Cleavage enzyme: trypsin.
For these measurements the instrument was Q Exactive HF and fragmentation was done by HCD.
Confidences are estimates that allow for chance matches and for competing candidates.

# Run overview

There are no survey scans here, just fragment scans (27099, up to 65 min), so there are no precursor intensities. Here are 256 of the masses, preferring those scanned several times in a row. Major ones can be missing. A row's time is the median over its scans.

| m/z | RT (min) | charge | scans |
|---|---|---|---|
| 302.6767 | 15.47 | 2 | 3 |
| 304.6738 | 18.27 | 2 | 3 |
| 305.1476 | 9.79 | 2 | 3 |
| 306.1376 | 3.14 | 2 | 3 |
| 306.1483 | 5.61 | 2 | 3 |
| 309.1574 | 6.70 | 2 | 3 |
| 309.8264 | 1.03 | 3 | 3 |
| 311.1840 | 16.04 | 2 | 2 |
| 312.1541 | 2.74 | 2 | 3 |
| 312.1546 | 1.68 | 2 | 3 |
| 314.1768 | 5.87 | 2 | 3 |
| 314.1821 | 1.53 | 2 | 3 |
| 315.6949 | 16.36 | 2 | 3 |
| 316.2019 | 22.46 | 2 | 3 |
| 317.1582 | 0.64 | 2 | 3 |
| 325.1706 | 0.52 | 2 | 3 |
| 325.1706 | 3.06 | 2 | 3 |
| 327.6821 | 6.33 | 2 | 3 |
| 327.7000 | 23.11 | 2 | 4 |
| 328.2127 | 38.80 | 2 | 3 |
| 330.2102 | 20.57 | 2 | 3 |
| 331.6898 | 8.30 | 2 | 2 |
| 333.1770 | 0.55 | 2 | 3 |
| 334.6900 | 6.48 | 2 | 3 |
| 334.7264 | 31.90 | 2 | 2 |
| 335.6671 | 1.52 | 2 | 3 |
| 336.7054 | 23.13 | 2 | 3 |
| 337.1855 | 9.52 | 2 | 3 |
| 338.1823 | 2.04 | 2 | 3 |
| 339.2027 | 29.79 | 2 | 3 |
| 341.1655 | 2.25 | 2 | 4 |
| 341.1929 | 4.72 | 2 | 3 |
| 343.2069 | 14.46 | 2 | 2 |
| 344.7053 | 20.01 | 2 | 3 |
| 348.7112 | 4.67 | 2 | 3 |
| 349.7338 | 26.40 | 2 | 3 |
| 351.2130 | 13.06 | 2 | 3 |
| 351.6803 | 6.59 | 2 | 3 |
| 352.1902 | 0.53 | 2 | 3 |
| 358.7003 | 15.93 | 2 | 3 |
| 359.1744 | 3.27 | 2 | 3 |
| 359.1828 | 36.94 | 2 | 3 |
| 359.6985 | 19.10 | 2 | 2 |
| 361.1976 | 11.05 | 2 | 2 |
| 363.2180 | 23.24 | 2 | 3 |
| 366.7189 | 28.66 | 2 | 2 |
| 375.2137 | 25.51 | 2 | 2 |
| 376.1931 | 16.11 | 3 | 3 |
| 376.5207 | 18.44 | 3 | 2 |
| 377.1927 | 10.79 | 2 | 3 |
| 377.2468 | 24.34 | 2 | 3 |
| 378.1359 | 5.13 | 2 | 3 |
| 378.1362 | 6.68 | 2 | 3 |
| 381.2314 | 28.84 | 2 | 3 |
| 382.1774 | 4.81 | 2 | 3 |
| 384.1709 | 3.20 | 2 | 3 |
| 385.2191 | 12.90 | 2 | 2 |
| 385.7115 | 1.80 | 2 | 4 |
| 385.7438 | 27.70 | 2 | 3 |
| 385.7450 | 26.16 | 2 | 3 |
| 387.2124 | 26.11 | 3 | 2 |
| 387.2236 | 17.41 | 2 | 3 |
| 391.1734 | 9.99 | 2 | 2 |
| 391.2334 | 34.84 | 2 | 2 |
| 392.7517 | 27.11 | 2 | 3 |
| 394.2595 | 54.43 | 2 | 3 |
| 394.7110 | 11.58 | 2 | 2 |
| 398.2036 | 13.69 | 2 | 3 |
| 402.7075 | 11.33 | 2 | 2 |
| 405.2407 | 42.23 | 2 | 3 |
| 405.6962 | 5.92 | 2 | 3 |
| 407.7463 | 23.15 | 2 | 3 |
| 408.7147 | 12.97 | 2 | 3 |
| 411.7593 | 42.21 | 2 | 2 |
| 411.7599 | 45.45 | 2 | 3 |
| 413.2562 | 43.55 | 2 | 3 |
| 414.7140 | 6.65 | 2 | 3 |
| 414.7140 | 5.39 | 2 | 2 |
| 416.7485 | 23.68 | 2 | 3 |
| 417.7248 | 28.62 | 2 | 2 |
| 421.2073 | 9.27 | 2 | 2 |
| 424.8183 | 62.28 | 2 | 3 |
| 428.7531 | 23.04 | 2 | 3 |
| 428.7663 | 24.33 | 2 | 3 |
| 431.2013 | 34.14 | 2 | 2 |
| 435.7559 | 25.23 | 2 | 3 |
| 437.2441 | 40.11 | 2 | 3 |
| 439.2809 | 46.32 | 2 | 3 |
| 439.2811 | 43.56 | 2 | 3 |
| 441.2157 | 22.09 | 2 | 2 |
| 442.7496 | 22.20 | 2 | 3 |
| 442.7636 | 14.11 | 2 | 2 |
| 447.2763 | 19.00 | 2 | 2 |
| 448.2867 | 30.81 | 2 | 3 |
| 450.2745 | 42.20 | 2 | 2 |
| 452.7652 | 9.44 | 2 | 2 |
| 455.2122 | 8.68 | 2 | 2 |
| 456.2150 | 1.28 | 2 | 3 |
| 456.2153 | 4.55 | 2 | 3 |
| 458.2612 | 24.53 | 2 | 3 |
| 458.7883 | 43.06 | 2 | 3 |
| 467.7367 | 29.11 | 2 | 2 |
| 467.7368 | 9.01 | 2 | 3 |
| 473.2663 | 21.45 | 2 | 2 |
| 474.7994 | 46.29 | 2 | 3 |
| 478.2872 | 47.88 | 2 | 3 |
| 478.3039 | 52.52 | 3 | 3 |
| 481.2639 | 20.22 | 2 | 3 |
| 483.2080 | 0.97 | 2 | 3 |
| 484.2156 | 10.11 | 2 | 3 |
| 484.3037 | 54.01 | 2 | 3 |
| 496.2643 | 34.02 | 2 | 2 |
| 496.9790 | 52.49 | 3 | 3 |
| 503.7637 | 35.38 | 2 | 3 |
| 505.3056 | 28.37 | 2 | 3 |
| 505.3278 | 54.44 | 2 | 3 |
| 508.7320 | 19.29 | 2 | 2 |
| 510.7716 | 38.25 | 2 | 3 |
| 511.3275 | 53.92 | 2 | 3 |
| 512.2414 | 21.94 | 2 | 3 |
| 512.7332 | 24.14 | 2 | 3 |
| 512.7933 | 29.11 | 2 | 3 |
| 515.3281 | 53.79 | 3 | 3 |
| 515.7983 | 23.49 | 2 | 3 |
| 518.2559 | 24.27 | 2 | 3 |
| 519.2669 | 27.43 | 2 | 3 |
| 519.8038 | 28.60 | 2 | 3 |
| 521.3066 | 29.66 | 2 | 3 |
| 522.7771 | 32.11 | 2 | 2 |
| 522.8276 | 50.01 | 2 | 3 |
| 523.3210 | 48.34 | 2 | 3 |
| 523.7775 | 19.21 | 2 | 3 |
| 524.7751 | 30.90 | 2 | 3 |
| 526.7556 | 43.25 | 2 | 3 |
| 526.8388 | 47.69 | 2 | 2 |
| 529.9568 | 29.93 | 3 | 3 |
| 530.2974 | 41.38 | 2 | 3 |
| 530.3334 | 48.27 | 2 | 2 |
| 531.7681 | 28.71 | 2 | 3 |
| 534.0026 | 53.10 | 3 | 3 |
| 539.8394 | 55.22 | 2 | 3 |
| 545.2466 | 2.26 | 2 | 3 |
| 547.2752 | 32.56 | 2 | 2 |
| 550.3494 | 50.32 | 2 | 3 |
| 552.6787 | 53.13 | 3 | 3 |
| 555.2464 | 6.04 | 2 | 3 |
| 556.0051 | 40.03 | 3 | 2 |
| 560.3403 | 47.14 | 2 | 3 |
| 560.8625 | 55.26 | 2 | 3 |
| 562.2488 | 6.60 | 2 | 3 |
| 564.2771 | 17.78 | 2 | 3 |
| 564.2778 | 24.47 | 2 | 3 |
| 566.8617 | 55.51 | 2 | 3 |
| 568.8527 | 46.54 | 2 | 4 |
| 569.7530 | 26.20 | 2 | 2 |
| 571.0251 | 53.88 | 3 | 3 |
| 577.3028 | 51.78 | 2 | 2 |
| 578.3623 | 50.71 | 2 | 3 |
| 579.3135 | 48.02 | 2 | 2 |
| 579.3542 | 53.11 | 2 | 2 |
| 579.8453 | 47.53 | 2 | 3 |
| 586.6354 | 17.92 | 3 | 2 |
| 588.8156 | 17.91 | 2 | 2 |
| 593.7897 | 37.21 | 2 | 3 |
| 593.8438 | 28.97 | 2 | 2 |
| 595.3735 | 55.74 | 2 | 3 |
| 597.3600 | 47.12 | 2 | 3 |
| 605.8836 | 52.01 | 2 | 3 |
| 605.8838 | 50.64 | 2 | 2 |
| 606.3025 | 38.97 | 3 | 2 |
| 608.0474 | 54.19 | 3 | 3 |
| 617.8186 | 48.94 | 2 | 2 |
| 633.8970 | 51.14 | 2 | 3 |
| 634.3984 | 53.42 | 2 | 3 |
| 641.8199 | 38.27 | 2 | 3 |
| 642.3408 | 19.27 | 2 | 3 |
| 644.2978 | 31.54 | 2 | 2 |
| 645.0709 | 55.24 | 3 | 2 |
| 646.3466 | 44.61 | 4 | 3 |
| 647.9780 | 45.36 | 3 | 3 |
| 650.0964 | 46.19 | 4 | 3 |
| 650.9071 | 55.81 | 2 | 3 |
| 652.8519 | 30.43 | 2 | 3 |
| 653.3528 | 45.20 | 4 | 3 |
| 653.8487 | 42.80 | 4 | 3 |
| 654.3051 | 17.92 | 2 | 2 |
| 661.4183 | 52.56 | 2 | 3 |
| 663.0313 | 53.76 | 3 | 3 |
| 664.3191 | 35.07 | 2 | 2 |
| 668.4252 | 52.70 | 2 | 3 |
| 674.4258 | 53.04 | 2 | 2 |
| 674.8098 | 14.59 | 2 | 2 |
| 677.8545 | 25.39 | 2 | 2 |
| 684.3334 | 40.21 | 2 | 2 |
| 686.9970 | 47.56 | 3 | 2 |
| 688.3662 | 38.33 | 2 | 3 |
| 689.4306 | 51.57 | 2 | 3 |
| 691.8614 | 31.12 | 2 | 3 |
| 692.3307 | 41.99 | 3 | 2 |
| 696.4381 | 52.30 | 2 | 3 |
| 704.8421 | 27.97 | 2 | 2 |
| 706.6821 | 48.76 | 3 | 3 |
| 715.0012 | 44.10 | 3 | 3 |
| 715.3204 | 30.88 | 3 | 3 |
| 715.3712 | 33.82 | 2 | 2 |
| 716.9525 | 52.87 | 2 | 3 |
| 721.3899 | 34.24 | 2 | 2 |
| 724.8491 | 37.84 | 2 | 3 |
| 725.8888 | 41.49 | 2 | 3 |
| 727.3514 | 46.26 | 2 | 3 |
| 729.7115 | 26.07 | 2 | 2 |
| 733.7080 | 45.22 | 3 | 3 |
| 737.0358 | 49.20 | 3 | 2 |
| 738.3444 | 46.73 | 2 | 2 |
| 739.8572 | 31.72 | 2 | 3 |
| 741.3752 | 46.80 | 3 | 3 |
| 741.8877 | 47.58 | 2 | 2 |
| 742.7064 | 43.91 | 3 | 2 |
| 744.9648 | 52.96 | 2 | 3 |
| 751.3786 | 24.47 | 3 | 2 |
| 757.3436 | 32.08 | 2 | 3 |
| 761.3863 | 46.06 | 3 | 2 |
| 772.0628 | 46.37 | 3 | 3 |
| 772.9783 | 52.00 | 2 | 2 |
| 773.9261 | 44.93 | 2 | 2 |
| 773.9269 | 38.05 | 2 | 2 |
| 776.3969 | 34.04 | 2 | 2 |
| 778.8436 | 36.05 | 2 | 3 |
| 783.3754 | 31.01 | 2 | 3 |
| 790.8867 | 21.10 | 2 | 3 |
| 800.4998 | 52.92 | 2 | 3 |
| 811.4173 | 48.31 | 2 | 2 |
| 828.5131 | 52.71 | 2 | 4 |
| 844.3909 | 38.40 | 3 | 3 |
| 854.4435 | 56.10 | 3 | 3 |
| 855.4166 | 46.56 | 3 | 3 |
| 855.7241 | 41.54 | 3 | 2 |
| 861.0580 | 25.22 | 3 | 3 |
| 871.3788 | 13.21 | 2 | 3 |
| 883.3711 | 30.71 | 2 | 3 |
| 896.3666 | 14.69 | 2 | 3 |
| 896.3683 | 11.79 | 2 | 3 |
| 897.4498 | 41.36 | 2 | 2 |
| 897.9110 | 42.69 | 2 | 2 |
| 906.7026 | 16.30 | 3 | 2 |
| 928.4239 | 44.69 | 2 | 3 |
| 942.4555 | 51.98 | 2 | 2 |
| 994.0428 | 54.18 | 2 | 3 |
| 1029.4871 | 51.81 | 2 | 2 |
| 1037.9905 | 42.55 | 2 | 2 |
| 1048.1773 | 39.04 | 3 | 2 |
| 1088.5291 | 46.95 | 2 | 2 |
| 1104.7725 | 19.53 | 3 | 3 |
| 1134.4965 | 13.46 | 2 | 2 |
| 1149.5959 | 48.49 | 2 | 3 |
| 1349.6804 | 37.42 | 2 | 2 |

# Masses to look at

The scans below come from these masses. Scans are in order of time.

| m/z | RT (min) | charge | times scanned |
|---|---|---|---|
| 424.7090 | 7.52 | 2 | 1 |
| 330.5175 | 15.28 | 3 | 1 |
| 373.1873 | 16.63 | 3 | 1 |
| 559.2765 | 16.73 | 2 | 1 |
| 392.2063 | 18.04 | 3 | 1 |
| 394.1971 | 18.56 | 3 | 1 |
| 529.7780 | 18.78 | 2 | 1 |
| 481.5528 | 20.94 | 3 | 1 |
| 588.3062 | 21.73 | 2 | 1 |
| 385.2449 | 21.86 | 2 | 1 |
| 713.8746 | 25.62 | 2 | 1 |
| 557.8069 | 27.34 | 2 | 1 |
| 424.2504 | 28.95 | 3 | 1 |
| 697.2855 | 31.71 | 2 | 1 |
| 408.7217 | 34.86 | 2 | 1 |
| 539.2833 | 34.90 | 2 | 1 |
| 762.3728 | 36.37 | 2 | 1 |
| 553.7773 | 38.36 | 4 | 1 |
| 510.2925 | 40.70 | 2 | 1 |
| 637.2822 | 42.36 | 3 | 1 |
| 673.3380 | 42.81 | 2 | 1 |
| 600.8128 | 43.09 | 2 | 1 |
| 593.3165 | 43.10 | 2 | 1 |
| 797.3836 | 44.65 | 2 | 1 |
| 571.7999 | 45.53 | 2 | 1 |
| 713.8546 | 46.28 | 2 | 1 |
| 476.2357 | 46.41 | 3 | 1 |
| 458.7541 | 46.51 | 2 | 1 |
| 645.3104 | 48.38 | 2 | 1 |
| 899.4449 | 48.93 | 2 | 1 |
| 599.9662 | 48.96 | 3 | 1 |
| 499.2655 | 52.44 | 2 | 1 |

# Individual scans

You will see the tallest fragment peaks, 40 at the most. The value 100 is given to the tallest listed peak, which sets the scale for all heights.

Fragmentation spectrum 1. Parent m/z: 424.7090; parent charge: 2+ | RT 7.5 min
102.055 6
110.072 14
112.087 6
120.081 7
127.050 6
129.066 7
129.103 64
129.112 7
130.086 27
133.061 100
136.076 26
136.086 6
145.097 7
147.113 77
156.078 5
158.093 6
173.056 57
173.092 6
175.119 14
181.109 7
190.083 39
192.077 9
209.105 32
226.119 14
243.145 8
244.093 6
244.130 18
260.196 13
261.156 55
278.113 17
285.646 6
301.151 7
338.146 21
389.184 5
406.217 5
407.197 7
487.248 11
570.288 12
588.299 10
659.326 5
Possible sequences:
1. KDGSVTAGN (confident)
What each peak is:
| m/z | ion |
|---|---|
| 133.06 | y1 |
| 173.06 | y2-NH3 |
| 190.08 | y2 |
| 226.12 | b2-H2O |
| 244.09 | y3-NH3 |
| 244.13 | b2 |
| 285.65 | b6-H2O^2 |
| 301.15 | b3 |
| 487.25 | b5 |
| 570.29 | b6-H2O |
| 588.30 | b6 |

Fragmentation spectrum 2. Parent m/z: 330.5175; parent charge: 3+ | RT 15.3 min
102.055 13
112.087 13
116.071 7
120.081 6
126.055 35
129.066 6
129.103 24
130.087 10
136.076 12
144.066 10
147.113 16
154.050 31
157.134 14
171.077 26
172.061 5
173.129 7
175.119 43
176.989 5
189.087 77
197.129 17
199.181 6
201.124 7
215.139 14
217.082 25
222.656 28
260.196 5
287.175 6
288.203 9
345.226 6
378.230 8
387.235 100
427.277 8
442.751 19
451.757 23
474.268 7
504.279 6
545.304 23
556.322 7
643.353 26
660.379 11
Possible sequences:
1. SEISELRR (probable)
What each peak is:
| m/z | ion |
|---|---|
| 102.06 | imm. E |
| 112.09 | imm. R-NH3 |
| 173.13 | internal-IS-CO |
| 175.12 | y1 |
| 189.09 | a2 |
| 201.12 | internal-IS |
| 217.08 | b2 |
| 222.66 | y3^2 |
| 287.18 | y4^2 |
| 378.23 | y6-H2O^2 |
| 387.24 | y6^2 |
| 427.28 | y3-NH3 |
| 442.75 | y7-H2O^2 |
| 451.76 | y7^2 |
| 556.32 | y4-NH3 |
| 643.35 | y5-NH3 |
| 660.38 | y5 |

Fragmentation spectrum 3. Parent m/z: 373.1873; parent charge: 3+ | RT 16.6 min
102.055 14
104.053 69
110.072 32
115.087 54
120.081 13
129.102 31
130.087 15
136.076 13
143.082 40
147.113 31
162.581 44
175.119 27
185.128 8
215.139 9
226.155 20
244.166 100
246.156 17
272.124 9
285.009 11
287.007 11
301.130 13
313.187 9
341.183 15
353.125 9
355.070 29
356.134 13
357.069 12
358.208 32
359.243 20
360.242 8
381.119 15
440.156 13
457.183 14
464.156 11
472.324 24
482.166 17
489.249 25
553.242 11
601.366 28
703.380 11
Possible sequences:
1. NYHTLMNPK (confident)
What each peak is:
| m/z | ion |
|---|---|
| 104.05 | imm. M |
| 110.07 | imm. H |
| 129.10 | y1-H2O |
| 130.09 | y1-NH3 |
| 136.08 | imm. Y |
| 147.11 | y1 |
| 226.16 | y2-H2O |
| 244.17 | y2 |
| 341.18 | y3-NH3 |
| 358.21 | y3 |
| 489.25 | y4 |
| 703.38 | y6 |

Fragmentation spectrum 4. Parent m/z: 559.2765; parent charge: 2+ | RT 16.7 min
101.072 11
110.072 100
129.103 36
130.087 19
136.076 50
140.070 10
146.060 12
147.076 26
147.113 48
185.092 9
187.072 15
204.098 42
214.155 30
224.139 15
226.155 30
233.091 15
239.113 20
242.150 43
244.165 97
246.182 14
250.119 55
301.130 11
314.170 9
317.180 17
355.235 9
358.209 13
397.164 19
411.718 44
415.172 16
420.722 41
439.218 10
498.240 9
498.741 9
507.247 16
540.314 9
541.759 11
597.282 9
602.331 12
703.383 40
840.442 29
Same neutral mass as scan 3, at another charge and at about the same time. The peaks in common include scan 3's y1, y2, y3 and y6.
Possible sequences:
1. NYHTLMNPK (confident)
What each peak is:
| m/z | ion |
|---|---|
| 110.07 | imm. H |
| 129.10 | y1-H2O |
| 130.09 | y1-NH3 |
| 136.08 | imm. Y |
| 147.11 | y1 |
| 226.16 | y2-H2O |
| 239.11 | internal-HT |
| 244.17 | y2 |
| 250.12 | a2 |
| 301.13 | internal-YH |
| 358.21 | y3 |
| 397.16 | b3-H2O |
| 411.72 | y7-H2O^2 |
| 415.17 | b3 |
| 420.72 | y7^2 |
| 602.33 | y5 |
| 703.38 | y6 |
| 840.44 | y7 |

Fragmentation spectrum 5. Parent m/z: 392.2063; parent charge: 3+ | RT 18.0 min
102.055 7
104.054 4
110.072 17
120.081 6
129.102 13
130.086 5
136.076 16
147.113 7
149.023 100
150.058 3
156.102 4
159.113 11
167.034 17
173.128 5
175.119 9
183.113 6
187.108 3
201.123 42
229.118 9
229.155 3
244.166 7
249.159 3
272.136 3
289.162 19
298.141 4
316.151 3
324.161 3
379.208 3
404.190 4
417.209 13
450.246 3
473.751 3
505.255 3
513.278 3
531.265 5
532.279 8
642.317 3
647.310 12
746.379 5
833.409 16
Possible sequences:
1. IDISVDKDNR (confident)
What each peak is:
| m/z | ion |
|---|---|
| 175.12 | y1 |
| 201.12 | a2 |
| 229.12 | b2 |
| 272.14 | y2-NH3 |
| 289.16 | y2 |
| 298.14 | internal-DIS-H2O |
| 316.15 | internal-DIS |
| 324.16 | y5^2 |
| 404.19 | y3 |
| 417.21 | y7^2 |
| 473.75 | y8^2 |
| 531.27 | y9^2 |
| 532.28 | y4 |
| 647.31 | y5 |
| 746.38 | y6 |
| 833.41 | y7 |

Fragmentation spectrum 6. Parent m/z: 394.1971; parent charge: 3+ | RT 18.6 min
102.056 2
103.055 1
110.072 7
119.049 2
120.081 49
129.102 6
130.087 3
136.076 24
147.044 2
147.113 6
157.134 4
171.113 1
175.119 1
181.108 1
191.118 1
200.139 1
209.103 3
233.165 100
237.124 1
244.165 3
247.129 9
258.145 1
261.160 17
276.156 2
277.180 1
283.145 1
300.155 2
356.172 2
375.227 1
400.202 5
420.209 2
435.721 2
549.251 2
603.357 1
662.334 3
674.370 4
Possible sequences:
1. YFAHLESGEK (probable)
What each peak is:
| m/z | ion |
|---|---|
| 102.06 | imm. E |
| 110.07 | imm. H |
| 120.08 | imm. F |
| 129.10 | y1-H2O |
| 130.09 | y1-NH3 |
| 136.08 | imm. Y |
| 147.11 | y1 |
| 258.15 | y2-H2O |
| 276.16 | y2 |
| 283.15 | a2 |
| 356.17 | internal-FAH |
| 400.20 | y7^2 |
| 420.21 | y4 |
| 435.72 | y8^2 |
| 549.25 | y5 |
| 662.33 | y6 |

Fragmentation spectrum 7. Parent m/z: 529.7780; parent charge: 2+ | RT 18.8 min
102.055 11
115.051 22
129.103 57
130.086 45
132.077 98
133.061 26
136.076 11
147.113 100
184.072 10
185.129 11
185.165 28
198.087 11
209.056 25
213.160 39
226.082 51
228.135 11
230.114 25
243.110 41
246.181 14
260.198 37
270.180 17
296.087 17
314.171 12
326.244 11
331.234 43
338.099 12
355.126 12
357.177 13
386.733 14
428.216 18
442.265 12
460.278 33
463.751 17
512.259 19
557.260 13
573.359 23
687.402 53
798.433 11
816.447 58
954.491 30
Possible sequences:
1. NQENLEAIK (confident)
What each peak is:
| m/z | ion |
|---|---|
| 102.06 | imm. E |
| 129.10 | y1-H2O |
| 130.09 | y1-NH3 |
| 147.11 | y1 |
| 185.13 | internal-AI |
| 226.08 | b2-NH3 |
| 228.14 | internal-NL |
| 243.11 | b2 |
| 260.20 | y2 |
| 314.17 | internal-LEA |
| 331.23 | y3 |
| 355.13 | b3-NH3 |
| 357.18 | internal-ENL |
| 428.22 | internal-NLEA |
| 442.27 | y4-H2O |
| 460.28 | y4 |
| 463.75 | y8-H2O^2 |
| 573.36 | y5 |
| 687.40 | y6 |
| 798.43 | y7-H2O |
| 816.45 | y7 |

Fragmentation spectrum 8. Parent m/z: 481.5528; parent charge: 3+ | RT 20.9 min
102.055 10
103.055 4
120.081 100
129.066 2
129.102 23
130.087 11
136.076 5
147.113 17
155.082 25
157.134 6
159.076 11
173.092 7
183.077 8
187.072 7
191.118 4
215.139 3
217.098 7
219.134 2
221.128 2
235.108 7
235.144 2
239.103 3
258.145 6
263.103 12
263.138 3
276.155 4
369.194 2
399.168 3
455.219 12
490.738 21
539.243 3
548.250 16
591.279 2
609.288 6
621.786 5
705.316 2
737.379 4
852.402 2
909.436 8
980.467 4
Possible sequences:
1. EAFDAGDKEGFEK (confident)
What each peak is:
| m/z | ion |
|---|---|
| 102.06 | a1 |
| 120.08 | imm. F |
| 129.07 | internal-AG |
| 129.10 | y1-H2O |
| 130.09 | y1-NH3 |
| 147.11 | y1 |
| 159.08 | internal-DA-CO |
| 173.09 | a2 |
| 183.08 | b2-H2O |
| 187.07 | internal-DA |
| 235.11 | internal-FD-CO |
| 258.15 | y2-H2O |
| 263.10 | internal-FD |
| 276.16 | y2 |
| 369.19 | y6^2 |
| 455.22 | y8^2 |
| 490.74 | y9^2 |
| 539.24 | y10-H2O^2 |
| 548.25 | y10^2 |
| 591.28 | y5-H2O |
| 609.29 | y5 |
| 621.79 | y11^2 |
| 737.38 | y6 |
| 852.40 | y7 |
| 909.44 | y8 |
| 980.47 | y9 |

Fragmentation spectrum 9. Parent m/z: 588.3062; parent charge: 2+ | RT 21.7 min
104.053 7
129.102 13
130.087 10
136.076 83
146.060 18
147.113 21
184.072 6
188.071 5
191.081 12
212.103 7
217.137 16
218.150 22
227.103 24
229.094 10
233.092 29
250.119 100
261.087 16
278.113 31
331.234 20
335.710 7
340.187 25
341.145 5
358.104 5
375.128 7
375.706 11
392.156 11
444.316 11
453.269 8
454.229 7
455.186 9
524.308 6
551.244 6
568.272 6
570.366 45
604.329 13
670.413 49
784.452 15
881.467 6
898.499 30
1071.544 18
Possible sequences:
1. NYNNPEIIAK (confident)
What each peak is:
| m/z | ion |
|---|---|
| 129.10 | y1-H2O |
| 130.09 | y1-NH3 |
| 136.08 | imm. Y |
| 147.11 | y1 |
| 212.10 | internal-NP |
| 218.15 | y2 |
| 227.10 | internal-PE |
| 229.09 | internal-NN |
| 250.12 | a2 |
| 261.09 | b2-NH3 |
| 278.11 | b2 |
| 331.23 | y3 |
| 335.71 | y6^2 |
| 340.19 | internal-PEI |
| 341.15 | internal-NPE |
| 375.13 | b3-NH3 |
| 392.16 | b3 |
| 444.32 | y4 |
| 453.27 | internal-PEII |
| 454.23 | internal-NPEI |
| 455.19 | internal-NNPE |
| 524.31 | internal-PEIIA |
| 670.41 | y6 |
| 784.45 | y7 |
| 881.47 | y8-NH3 |
| 898.50 | y8 |

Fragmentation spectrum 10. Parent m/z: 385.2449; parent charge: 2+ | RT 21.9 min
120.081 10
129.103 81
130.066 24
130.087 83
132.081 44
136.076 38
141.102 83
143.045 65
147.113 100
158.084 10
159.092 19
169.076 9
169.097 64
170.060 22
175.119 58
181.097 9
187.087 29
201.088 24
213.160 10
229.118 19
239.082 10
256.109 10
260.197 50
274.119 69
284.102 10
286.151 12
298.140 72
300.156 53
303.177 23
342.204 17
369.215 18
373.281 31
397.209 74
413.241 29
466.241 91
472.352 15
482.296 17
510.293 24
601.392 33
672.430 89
Possible sequences:
1. PAEVLLK (confident)
What each peak is:
| m/z | ion |
|---|---|
| 129.10 | y1-H2O |
| 130.09 | y1-NH3 |
| 141.10 | a2 |
| 147.11 | y1 |
| 169.10 | b2 |
| 201.09 | internal-AE |
| 213.16 | internal-VL |
| 229.12 | internal-EV |
| 260.20 | y2 |
| 298.14 | b3 |
| 300.16 | internal-AEV |
| 342.20 | internal-EVL |
| 369.22 | a4 |
| 373.28 | y3 |
| 397.21 | b4 |
| 413.24 | internal-AEVL |
| 472.35 | y4 |
| 482.30 | a5 |
| 510.29 | b5 |
| 601.39 | y5 |
| 672.43 | y6 |

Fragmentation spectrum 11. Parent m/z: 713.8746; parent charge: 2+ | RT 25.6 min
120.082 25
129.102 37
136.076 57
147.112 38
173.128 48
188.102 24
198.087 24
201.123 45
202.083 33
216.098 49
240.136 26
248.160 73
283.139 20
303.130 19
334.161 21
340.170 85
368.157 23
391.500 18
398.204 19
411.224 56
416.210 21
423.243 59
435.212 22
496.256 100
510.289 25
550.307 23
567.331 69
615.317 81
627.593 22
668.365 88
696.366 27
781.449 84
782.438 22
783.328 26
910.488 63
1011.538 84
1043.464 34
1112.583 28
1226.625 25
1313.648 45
Possible sequences:
1. ISNTTEIGTVYTK (confident)
What each peak is:
| m/z | ion |
|---|---|
| 129.10 | y1-H2O |
| 136.08 | imm. Y |
| 147.11 | y1 |
| 173.13 | a2 |
| 188.10 | internal-NT-CO |
| 198.09 | internal-NT-H2O |
| 201.12 | b2 |
| 202.08 | internal-SN |
| 216.10 | internal-NT |
| 248.16 | y2 |
| 303.13 | internal-SNT |
| 398.20 | b4-H2O |
| 411.22 | y3 |
| 416.21 | b4 |
| 510.29 | y4 |
| 668.37 | y6 |
| 781.45 | y7 |
| 910.49 | y8 |
| 1011.54 | y9 |
| 1112.58 | y10 |
| 1226.63 | y11 |
| 1313.65 | y12 |

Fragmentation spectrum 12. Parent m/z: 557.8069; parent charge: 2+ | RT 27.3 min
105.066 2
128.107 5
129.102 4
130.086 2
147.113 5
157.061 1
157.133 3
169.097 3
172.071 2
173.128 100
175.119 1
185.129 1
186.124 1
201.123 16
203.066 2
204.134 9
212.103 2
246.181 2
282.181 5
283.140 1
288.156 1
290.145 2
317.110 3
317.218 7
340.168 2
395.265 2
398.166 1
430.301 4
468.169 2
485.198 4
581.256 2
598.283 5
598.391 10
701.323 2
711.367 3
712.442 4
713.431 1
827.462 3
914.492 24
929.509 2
Possible sequences:
1. SISDNPALLGK (confident)
What each peak is:
| m/z | ion |
|---|---|
| 129.10 | y1-H2O |
| 130.09 | y1-NH3 |
| 147.11 | y1 |
| 157.13 | internal-AL-CO |
| 169.10 | internal-PA |
| 173.13 | a2 |
| 185.13 | internal-AL |
| 186.12 | y2-H2O |
| 201.12 | b2 |
| 203.07 | internal-SD |
| 204.13 | y2 |
| 212.10 | internal-NP |
| 282.18 | internal-PAL |
| 283.14 | internal-NPA |
| 288.16 | b3 |
| 317.11 | internal-SDN |
| 317.22 | y3 |
| 395.27 | internal-PALL |
| 398.17 | internal-DNPA |
| 430.30 | y4 |
| 598.39 | y6 |
| 827.46 | y8 |
| 914.49 | y9 |

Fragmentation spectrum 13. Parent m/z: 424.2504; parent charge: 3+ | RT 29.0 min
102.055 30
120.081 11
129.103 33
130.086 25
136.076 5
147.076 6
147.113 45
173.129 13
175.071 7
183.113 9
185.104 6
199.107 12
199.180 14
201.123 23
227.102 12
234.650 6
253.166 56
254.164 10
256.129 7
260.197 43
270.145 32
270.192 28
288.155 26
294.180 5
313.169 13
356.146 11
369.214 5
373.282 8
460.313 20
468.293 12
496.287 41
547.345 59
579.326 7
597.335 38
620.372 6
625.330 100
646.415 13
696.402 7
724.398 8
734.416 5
Possible sequences:
1. IRPEEVSSIIK (confident)
What each peak is:
| m/z | ion |
|---|---|
| 102.06 | imm. E |
| 129.10 | y1-H2O |
| 130.09 | y1-NH3 |
| 147.08 | internal-SS-CO |
| 147.11 | y1 |
| 173.13 | internal-SI-CO |
| 175.07 | internal-SS |
| 183.11 | internal-SI-H2O |
| 199.11 | internal-PE-CO |
| 201.12 | internal-SI |
| 227.10 | internal-PE |
| 253.17 | b2-NH3 |
| 260.20 | y2 |
| 270.15 | internal-SSI-H2O |
| 270.19 | b2 |
| 288.16 | internal-SSI |
| 313.17 | b5^2 |
| 356.15 | internal-PEE |
| 373.28 | y3 |
| 460.31 | y4 |
| 468.29 | a4 |
| 496.29 | b4 |
| 547.35 | y5 |
| 579.33 | y10^2 |
| 597.34 | a5 |
| 625.33 | b5 |
| 646.42 | y6 |
| 696.40 | a6 |
| 724.40 | b6 |

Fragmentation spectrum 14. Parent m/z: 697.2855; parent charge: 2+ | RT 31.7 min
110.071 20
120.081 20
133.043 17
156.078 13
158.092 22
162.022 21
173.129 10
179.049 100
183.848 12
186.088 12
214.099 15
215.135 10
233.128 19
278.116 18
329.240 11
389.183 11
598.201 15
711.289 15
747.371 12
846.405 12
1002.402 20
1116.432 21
Possible sequences:
1. NAC[Carbamidomethyl]DHLSGFNVC[Carbamidomethyl] (confident)
What each peak is:
| m/z | ion |
|---|---|
| 110.07 | imm. H |
| 120.08 | imm. F |
| 133.04 | imm. C(cam) |
| 158.09 | a2 |
| 179.05 | y1 |
| 186.09 | b2 |
| 278.12 | y2 |
| 598.20 | b5 |
| 711.29 | b6 |
| 1002.40 | b9 |
| 1116.43 | b10 |

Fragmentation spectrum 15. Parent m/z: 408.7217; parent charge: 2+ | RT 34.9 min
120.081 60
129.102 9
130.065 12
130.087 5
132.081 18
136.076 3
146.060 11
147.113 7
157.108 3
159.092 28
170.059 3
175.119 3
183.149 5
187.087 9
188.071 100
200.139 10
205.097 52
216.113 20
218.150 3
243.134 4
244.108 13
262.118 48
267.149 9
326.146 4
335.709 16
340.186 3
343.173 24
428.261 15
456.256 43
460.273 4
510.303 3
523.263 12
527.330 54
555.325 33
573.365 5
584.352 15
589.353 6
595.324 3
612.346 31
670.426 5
Possible sequences:
1. RGELVGW (probable)
What each peak is:
| m/z | ion |
|---|---|
| 159.09 | imm. W |
| 187.09 | y1-H2O |
| 205.10 | y1 |
| 244.11 | y2-H2O |
| 262.12 | y2 |
| 326.15 | b3-NH3 |
| 343.17 | b3 |
| 428.26 | a4 |
| 456.26 | b4 |
| 527.33 | a5 |
| 555.33 | b5 |
| 584.35 | a6 |
| 595.32 | b6-NH3 |
| 612.35 | b6 |

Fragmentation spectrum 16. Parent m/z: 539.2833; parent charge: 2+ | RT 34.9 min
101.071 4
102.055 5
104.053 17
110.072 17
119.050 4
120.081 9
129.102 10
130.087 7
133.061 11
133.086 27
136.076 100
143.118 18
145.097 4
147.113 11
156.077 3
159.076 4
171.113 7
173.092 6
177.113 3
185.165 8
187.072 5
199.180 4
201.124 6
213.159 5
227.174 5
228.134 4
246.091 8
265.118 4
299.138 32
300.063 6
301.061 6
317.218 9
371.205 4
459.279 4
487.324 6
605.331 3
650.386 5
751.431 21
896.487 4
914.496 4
Possible sequences:
1. YYTYGIGIK (confident)
What each peak is:
| m/z | ion |
|---|---|
| 129.10 | y1-H2O |
| 130.09 | y1-NH3 |
| 136.08 | imm. Y |
| 143.12 | internal-GI-CO |
| 147.11 | y1 |
| 171.11 | internal-GI |
| 228.13 | internal-GIG |
| 265.12 | internal-YT |
| 299.14 | a2 |
| 317.22 | y3 |
| 487.32 | y5 |
| 650.39 | y6 |
| 751.43 | y7 |
| 896.49 | y8-H2O |
| 914.50 | y8 |

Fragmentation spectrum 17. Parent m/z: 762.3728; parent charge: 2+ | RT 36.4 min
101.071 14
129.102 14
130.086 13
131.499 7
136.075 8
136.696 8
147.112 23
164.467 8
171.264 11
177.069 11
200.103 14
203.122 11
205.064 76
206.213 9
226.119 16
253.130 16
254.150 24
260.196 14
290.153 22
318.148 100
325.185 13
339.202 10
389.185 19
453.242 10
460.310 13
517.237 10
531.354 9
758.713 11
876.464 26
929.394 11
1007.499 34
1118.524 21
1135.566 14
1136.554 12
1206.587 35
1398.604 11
Possible sequences:
1. M[Oxidation]GLAQMTEDATVIK (confident)
What each peak is:
| m/z | ion |
|---|---|
| 101.07 | imm. Q |
| 129.10 | y1-H2O |
| 130.09 | y1-NH3 |
| 147.11 | y1 |
| 177.07 | a2 |
| 200.10 | internal-AQ |
| 205.06 | b2 |
| 254.15 | b3-CH4SO |
| 260.20 | y2 |
| 290.15 | a3 |
| 318.15 | b3 |
| 325.19 | b4-CH4SO |
| 389.19 | b4 |
| 453.24 | b5-CH4SO |
| 460.31 | y4 |
| 517.24 | b5 |
| 531.35 | y5 |
| 876.46 | y8 |
| 929.39 | b9-CH4SO |
| 1007.50 | y9 |
| 1118.52 | y10-NH3 |
| 1135.57 | y10 |
| 1206.59 | y11 |

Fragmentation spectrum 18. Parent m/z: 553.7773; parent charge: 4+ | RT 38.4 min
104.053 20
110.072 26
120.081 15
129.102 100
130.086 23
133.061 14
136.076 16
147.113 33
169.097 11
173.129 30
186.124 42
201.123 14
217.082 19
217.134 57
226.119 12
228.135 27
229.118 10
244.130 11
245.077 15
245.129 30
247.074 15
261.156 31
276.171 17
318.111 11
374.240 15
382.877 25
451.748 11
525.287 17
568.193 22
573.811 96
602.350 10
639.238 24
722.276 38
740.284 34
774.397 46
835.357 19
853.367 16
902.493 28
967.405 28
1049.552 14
Possible sequences:
1. DEAHDATLNVPFKGDIDLNK (confident)
What each peak is:
| m/z | ion |
|---|---|
| 110.07 | imm. H |
| 120.08 | imm. F |
| 129.10 | y1-H2O |
| 130.09 | y1-NH3 |
| 147.11 | y1 |
| 186.12 | internal-KG |
| 201.12 | internal-DI-CO |
| 217.08 | a2 |
| 217.13 | internal-PF-CO |
| 228.14 | internal-LN |
| 229.12 | internal-DI |
| 244.13 | y2-NH3 |
| 245.08 | b2 |
| 245.13 | internal-PF |
| 261.16 | y2 |
| 276.17 | internal-FK |
| 374.24 | y3 |
| 382.88 | y10^3 |
| 451.75 | y8^2 |
| 525.29 | y9^2 |
| 568.19 | b5 |
| 573.81 | y10^2 |
| 602.35 | y5 |
| 639.24 | b6 |
| 722.28 | b7-H2O |
| 740.28 | b7 |
| 774.40 | y7 |
| 835.36 | b8-H2O |
| 853.37 | b8 |
| 902.49 | y8 |
| 967.41 | b9 |
| 1049.55 | y9 |

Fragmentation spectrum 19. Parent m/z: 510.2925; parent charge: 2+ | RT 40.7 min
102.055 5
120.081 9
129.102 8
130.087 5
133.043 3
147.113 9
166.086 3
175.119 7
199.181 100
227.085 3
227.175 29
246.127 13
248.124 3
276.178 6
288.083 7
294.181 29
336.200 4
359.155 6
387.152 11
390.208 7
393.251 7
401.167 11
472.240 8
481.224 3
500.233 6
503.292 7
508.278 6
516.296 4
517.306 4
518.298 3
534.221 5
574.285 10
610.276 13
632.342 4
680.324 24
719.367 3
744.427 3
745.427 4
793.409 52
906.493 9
Possible sequences:
1. IIIGDDVFK (confident)
What each peak is:
| m/z | ion |
|---|---|
| 120.08 | imm. F |
| 129.10 | y1-H2O |
| 130.09 | y1-NH3 |
| 147.11 | y1 |
| 199.18 | a2 |
| 227.18 | b2 |
| 246.13 | y4-NH3^2 |
| 288.08 | internal-GDD |
| 294.18 | y2 |
| 387.15 | internal-GDDV |
| 393.25 | y3 |
| 401.17 | internal-IGDD |
| 508.28 | y4 |
| 680.32 | y6 |
| 793.41 | y7 |
| 906.49 | y8 |

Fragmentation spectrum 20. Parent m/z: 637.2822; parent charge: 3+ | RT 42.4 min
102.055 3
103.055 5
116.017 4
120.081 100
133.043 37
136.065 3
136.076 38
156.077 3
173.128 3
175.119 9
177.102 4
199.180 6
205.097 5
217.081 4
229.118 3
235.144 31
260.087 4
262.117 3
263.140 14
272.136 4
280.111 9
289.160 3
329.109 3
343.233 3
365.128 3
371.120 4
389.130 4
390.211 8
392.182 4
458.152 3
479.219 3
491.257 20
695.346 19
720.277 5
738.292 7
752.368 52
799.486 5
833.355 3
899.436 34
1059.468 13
Possible sequences:
1. YVESGDSLC[Carbamidomethyl]FGGFTTNR (confident)
What each peak is:
| m/z | ion |
|---|---|
| 102.06 | imm. E |
| 120.08 | imm. F |
| 133.04 | imm. C(cam) |
| 136.08 | imm. Y |
| 175.12 | y1 |
| 177.10 | internal-FG-CO |
| 205.10 | internal-FG |
| 217.08 | internal-ES |
| 229.12 | internal-VE |
| 235.14 | a2 |
| 260.09 | internal-SGD |
| 262.12 | internal-FGG |
| 263.14 | b2 |
| 272.14 | y2-NH3 |
| 289.16 | y2 |
| 365.13 | internal-C[Carbamidomethyl]FG |
| 389.13 | internal-ESGD |
| 390.21 | y3 |
| 392.18 | b3 |
| 479.22 | b4 |
| 491.26 | y4 |
| 695.35 | y6 |
| 720.28 | b7-H2O |
| 738.29 | b7 |
| 752.37 | y7 |
| 899.44 | y8 |
| 1059.47 | y9 |

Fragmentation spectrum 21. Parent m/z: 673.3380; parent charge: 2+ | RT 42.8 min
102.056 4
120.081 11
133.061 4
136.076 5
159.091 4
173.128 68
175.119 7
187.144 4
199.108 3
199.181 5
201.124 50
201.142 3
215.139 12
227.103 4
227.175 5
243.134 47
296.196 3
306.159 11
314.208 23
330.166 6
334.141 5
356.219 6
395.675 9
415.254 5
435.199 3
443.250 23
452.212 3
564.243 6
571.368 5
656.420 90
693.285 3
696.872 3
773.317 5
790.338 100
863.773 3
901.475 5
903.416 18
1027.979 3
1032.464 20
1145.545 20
Possible sequences:
1. SILEIPEEEMR (confident)
What each peak is:
| m/z | ion |
|---|---|
| 102.06 | imm. E |
| 173.13 | a2 |
| 175.12 | y1 |
| 199.11 | internal-PE-CO |
| 199.18 | internal-IL-CO |
| 201.12 | b2 |
| 215.14 | internal-LE-CO |
| 227.10 | internal-PE |
| 227.18 | internal-IL |
| 243.13 | internal-LE |
| 296.20 | b3-H2O |
| 306.16 | y2 |
| 314.21 | b3 |
| 356.22 | internal-ILE |
| 395.68 | y6^2 |
| 415.25 | a4 |
| 435.20 | y3 |
| 443.25 | b4 |
| 452.21 | y7^2 |
| 564.24 | y4 |
| 693.29 | y5 |
| 773.32 | y6-NH3 |
| 790.34 | y6 |
| 903.42 | y7 |
| 1032.46 | y8 |
| 1145.55 | y9 |

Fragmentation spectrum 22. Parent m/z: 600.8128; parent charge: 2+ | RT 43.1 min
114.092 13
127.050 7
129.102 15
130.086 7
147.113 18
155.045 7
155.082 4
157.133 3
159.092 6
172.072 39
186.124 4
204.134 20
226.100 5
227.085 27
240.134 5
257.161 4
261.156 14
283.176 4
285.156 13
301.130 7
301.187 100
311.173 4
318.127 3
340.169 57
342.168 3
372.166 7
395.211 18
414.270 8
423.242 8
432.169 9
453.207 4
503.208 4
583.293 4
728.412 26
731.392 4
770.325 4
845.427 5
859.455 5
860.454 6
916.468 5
Possible sequences:
1. GNLANWMIPGK (confident)
What each peak is:
| m/z | ion |
|---|---|
| 129.10 | y1-H2O |
| 130.09 | y1-NH3 |
| 147.11 | y1 |
| 155.05 | b2-NH3 |
| 155.08 | internal-PG |
| 159.09 | imm. W |
| 172.07 | b2 |
| 186.12 | y2-H2O |
| 204.13 | y2 |
| 257.16 | a3 |
| 283.18 | y3-H2O |
| 285.16 | b3 |
| 301.13 | internal-NW |
| 301.19 | y3 |
| 318.13 | internal-WM |
| 372.17 | internal-ANW |
| 414.27 | y4 |
| 432.17 | internal-NWM |
| 453.21 | b5-NH3 |
| 503.21 | internal-ANWM |
| 731.39 | y6 |
| 770.33 | b7-NH3 |
| 845.43 | y7 |
| 916.47 | y8 |

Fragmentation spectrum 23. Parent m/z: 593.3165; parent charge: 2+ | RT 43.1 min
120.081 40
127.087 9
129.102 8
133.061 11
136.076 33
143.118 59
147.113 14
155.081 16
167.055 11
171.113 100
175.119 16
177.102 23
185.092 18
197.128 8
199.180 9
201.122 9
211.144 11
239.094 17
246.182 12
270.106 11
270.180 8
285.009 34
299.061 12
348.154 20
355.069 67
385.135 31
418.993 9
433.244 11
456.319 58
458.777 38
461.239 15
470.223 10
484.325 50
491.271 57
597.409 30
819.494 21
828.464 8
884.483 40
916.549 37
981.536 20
Possible sequences:
1. GFPGDDIPVIR (confident)
What each peak is:
| m/z | ion |
|---|---|
| 120.08 | imm. F |
| 175.12 | y1 |
| 177.10 | a2 |
| 270.11 | internal-PGD |
| 385.14 | internal-PGDD |
| 484.33 | y4 |
| 491.27 | y9^2 |
| 597.41 | y5 |
| 884.48 | y8 |
| 981.54 | y9 |

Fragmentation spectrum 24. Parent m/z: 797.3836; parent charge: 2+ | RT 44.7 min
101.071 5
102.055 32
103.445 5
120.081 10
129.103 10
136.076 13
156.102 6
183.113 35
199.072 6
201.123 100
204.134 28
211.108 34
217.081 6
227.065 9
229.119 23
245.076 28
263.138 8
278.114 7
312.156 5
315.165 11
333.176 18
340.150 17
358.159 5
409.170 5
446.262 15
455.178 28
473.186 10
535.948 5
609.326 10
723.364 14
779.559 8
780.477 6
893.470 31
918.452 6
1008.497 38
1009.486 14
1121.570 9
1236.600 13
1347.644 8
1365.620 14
Possible sequences:
1. EVEDLDGLNYLEGK (confident)
What each peak is:
| m/z | ion |
|---|---|
| 102.06 | a1 |
| 129.10 | y1-H2O |
| 136.08 | imm. Y |
| 201.12 | a2 |
| 204.13 | y2 |
| 211.11 | b2-H2O |
| 217.08 | internal-ED-CO |
| 227.07 | internal-ED-H2O |
| 229.12 | b2 |
| 245.08 | internal-ED |
| 278.11 | internal-NY |
| 315.17 | y3-H2O |
| 333.18 | y3 |
| 340.15 | b3-H2O |
| 358.16 | b3 |
| 446.26 | y4 |
| 455.18 | b4-H2O |
| 473.19 | b4 |
| 609.33 | y5 |
| 723.36 | y6 |
| 893.47 | y8 |
| 1008.50 | y9 |
| 1121.57 | y10 |
| 1236.60 | y11 |
| 1347.64 | y12-H2O |

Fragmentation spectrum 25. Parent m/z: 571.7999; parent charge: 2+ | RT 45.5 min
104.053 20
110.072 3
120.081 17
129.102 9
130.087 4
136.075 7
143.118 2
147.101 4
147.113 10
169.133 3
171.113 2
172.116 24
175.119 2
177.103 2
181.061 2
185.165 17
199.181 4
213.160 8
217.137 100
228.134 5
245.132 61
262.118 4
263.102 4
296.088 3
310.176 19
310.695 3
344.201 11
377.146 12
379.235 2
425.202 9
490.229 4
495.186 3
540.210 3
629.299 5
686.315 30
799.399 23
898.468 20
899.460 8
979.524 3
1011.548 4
Possible sequences:
1. MLVIGGFDYK (confident)
What each peak is:
| m/z | ion |
|---|---|
| 104.05 | imm. M |
| 120.08 | imm. F |
| 129.10 | y1-H2O |
| 130.09 | y1-NH3 |
| 136.08 | imm. Y |
| 143.12 | internal-IG-CO |
| 147.11 | y1 |
| 171.11 | internal-IG |
| 185.17 | internal-LV-CO |
| 213.16 | internal-LV |
| 217.14 | a2 |
| 228.13 | internal-IGG |
| 245.13 | b2 |
| 262.12 | internal-GGF |
| 263.10 | internal-FD |
| 310.18 | y2 |
| 344.20 | b3 |
| 377.15 | internal-GGFD |
| 425.20 | y3 |
| 629.30 | y5 |
| 686.32 | y6 |
| 799.40 | y7 |
| 898.47 | y8 |
| 1011.55 | y9 |

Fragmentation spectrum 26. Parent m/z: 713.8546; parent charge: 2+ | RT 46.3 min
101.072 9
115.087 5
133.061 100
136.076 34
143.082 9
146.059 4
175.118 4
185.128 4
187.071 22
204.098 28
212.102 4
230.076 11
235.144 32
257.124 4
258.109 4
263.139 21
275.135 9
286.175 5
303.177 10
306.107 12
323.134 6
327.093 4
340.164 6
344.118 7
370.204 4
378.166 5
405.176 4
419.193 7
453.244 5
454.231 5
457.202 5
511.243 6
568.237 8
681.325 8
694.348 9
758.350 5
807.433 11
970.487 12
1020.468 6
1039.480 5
Possible sequences:
1. DNNLYLYLDGAR (confident)
What each peak is:
| m/z | ion |
|---|---|
| 136.08 | imm. Y |
| 175.12 | y1 |
| 230.08 | b2 |
| 303.18 | y3 |
| 327.09 | b3-NH3 |
| 344.12 | b3 |
| 457.20 | b4 |
| 694.35 | y6 |
| 807.43 | y7 |
| 970.49 | y8 |

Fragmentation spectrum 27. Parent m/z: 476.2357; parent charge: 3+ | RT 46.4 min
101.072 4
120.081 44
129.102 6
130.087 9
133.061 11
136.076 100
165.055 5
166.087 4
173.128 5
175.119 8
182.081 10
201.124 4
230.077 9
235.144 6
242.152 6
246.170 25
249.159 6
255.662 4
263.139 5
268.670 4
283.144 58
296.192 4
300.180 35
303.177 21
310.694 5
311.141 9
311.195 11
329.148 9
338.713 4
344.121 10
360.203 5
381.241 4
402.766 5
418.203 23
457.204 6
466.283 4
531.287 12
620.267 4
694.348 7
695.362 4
Same neutral mass as scan 26, at another charge and at about the same time. The peaks in common include scan 26's b2, b3, b4, y1, y3 and y6.
Possible sequences:
1. DNNLYLYLDGAR (confident)
What each peak is:
| m/z | ion |
|---|---|
| 136.08 | imm. Y |
| 175.12 | y1 |
| 230.08 | b2 |
| 303.18 | y3 |
| 344.12 | b3 |
| 418.20 | y4 |
| 457.20 | b4 |
| 531.29 | y5 |
| 620.27 | b5 |
| 694.35 | y6 |

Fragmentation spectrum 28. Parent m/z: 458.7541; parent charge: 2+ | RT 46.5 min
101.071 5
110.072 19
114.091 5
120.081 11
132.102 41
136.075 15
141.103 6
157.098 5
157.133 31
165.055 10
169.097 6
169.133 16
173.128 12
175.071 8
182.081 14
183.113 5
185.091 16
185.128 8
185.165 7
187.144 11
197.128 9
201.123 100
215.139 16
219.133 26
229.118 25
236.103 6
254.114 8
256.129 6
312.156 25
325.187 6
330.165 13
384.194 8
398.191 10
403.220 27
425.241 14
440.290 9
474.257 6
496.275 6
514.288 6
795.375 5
Possible sequences:
1. DLTLAPSSL (confident)
What each peak is:
| m/z | ion |
|---|---|
| 114.09 | y1-H2O |
| 132.10 | y1 |
| 141.10 | internal-AP-CO |
| 157.10 | internal-PS-CO |
| 157.13 | internal-LA-CO |
| 169.10 | internal-AP |
| 175.07 | internal-SS |
| 185.09 | internal-PS |
| 185.13 | internal-LA |
| 187.14 | internal-LT-CO |
| 197.13 | internal-LT-H2O |
| 201.12 | a2 |
| 215.14 | internal-LT |
| 219.13 | y2 |
| 229.12 | b2 |
| 256.13 | internal-APS |
| 312.16 | b3-H2O |
| 330.17 | b3 |
| 403.22 | y4 |
| 425.24 | b4-H2O |
| 474.26 | y5 |
| 496.28 | b5-H2O |
| 514.29 | b5 |

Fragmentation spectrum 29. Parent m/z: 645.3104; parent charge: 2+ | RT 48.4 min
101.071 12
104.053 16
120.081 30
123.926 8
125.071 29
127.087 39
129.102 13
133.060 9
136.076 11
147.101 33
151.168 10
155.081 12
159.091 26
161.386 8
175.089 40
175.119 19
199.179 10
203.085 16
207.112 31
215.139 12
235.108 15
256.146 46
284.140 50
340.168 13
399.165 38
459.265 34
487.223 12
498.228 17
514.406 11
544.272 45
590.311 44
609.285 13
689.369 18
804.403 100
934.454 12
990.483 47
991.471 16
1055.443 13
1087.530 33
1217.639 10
Possible sequences:
1. AMPWDVMGGVAR (confident)
What each peak is:
| m/z | ion |
|---|---|
| 104.05 | imm. M |
| 159.09 | imm. W |
| 175.09 | a2 |
| 175.12 | y1 |
| 203.09 | b2 |
| 256.15 | internal-PW-CO |
| 284.14 | internal-PW |
| 399.17 | internal-PWD |
| 459.27 | y5 |
| 487.22 | y9-NH3^2 |
| 544.27 | y10^2 |
| 590.31 | y6 |
| 689.37 | y7 |
| 804.40 | y8 |
| 990.48 | y9 |
| 1087.53 | y10 |

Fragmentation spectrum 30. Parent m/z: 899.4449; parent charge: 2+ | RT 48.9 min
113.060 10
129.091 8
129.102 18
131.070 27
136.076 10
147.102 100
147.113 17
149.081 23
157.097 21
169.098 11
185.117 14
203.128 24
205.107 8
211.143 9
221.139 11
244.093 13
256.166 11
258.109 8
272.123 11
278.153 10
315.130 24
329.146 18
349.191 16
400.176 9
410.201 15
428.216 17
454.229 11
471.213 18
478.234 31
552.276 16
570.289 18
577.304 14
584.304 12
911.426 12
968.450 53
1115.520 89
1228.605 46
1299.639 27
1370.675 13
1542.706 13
Possible sequences:
1. VGVGDAAIFGGNYVEAMK (confident)
What each peak is:
| m/z | ion |
|---|---|
| 129.10 | a2 |
| 136.08 | imm. Y |
| 147.11 | y1 |
| 157.10 | b2 |
| 244.09 | internal-GDA |
| 256.17 | b3 |
| 258.11 | internal-DAA |
| 272.12 | internal-VGD |
| 278.15 | y2 |
| 315.13 | internal-GDAA |
| 329.15 | internal-GVGD |
| 349.19 | y3 |
| 410.20 | b5-H2O |
| 428.22 | b5 |
| 478.23 | y4 |
| 552.28 | b7-H2O |
| 570.29 | b7 |
| 577.30 | y5 |
| 911.43 | y8 |
| 968.45 | y9 |
| 1115.52 | y10 |
| 1228.61 | y11 |
| 1299.64 | y12 |
| 1370.68 | y13 |

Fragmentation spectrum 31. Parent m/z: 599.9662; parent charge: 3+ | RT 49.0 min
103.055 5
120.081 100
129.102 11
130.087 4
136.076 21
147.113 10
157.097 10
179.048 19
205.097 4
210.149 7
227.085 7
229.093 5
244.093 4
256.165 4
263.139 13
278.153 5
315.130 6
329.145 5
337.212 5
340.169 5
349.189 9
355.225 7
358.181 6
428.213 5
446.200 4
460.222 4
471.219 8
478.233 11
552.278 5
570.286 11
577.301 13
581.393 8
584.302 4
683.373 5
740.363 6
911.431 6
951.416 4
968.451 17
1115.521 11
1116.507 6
Same neutral mass as scan 30, in a different charge state and at about the same time. The peaks in common include that scan's y1, y2, y3, y4, y5, y8, y9 and y10.
Possible sequences:
1. VGVGDAAIFGGNYVEAMK (confident)
What each peak is:
| m/z | ion |
|---|---|
| 120.08 | imm. F |
| 129.10 | a2 |
| 130.09 | y1-NH3 |
| 136.08 | imm. Y |
| 147.11 | y1 |
| 157.10 | b2 |
| 205.10 | internal-FG |
| 229.09 | internal-GGN |
| 244.09 | internal-GDA |
| 256.17 | b3 |
| 263.14 | internal-YV |
| 278.15 | y2 |
| 315.13 | internal-GDAA |
| 329.15 | internal-GVGD |
| 349.19 | y3 |
| 428.21 | b5 |
| 460.22 | y4-H2O |
| 478.23 | y4 |
| 552.28 | b7-H2O |
| 570.29 | b7 |
| 577.30 | y5 |
| 683.37 | b8 |
| 740.36 | y6 |
| 911.43 | y8 |
| 951.42 | y9-NH3 |
| 968.45 | y9 |
| 1115.52 | y10 |

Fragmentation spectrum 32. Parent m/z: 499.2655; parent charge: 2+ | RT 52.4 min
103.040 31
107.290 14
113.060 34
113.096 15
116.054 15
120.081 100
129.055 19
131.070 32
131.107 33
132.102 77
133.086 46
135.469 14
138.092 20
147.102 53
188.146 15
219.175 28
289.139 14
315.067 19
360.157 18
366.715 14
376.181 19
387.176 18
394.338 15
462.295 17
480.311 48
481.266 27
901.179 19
Possible sequences: none found

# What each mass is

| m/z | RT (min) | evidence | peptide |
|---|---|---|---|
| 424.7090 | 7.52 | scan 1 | KDGSVTAGN |
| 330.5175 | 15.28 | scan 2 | SEISELRR |
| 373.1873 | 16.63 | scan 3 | NYHTLMNPK |
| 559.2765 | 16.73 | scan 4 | NYHTLMNPK |
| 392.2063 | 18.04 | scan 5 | IDISVDKDNR |
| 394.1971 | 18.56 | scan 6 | YFAHLESGEK |
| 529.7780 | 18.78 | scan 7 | NQENLEAIK |
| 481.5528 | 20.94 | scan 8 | EAFDAGDKEGFEK |
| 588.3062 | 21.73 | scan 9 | NYNNPEIIAK |
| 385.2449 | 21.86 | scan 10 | PAEVLLK |
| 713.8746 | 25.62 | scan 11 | ISNTTEIGTVYTK |
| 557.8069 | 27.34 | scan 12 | SISDNPALLGK |
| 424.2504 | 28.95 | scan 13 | IRPEEVSSIIK |
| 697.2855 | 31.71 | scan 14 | NAC[Carbamidomethyl]DHLSGFNVC[Carbamidomethyl] |
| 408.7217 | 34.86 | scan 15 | RGELVGW |
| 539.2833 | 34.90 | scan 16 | YYTYGIGIK |
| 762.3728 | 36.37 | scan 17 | M[Oxidation]GLAQMTEDATVIK |
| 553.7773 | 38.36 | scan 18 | DEAHDATLNVPFKGDIDLNK |
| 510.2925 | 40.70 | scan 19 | IIIGDDVFK |
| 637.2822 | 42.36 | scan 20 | YVESGDSLC[Carbamidomethyl]FGGFTTNR |
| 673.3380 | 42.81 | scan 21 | SILEIPEEEMR |
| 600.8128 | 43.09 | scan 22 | GNLANWMIPGK |
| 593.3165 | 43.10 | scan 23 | GFPGDDIPVIR |
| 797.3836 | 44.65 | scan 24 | EVEDLDGLNYLEGK |
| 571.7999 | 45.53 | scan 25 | MLVIGGFDYK |
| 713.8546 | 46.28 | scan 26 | DNNLYLYLDGAR |
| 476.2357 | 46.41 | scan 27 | DNNLYLYLDGAR |
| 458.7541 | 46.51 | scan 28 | DLTLAPSSL |
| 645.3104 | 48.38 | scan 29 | AMPWDVMGGVAR |
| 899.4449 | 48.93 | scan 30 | VGVGDAAIFGGNYVEAMK |
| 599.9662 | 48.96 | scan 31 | VGVGDAAIFGGNYVEAMK |
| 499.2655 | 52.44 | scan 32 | unassigned |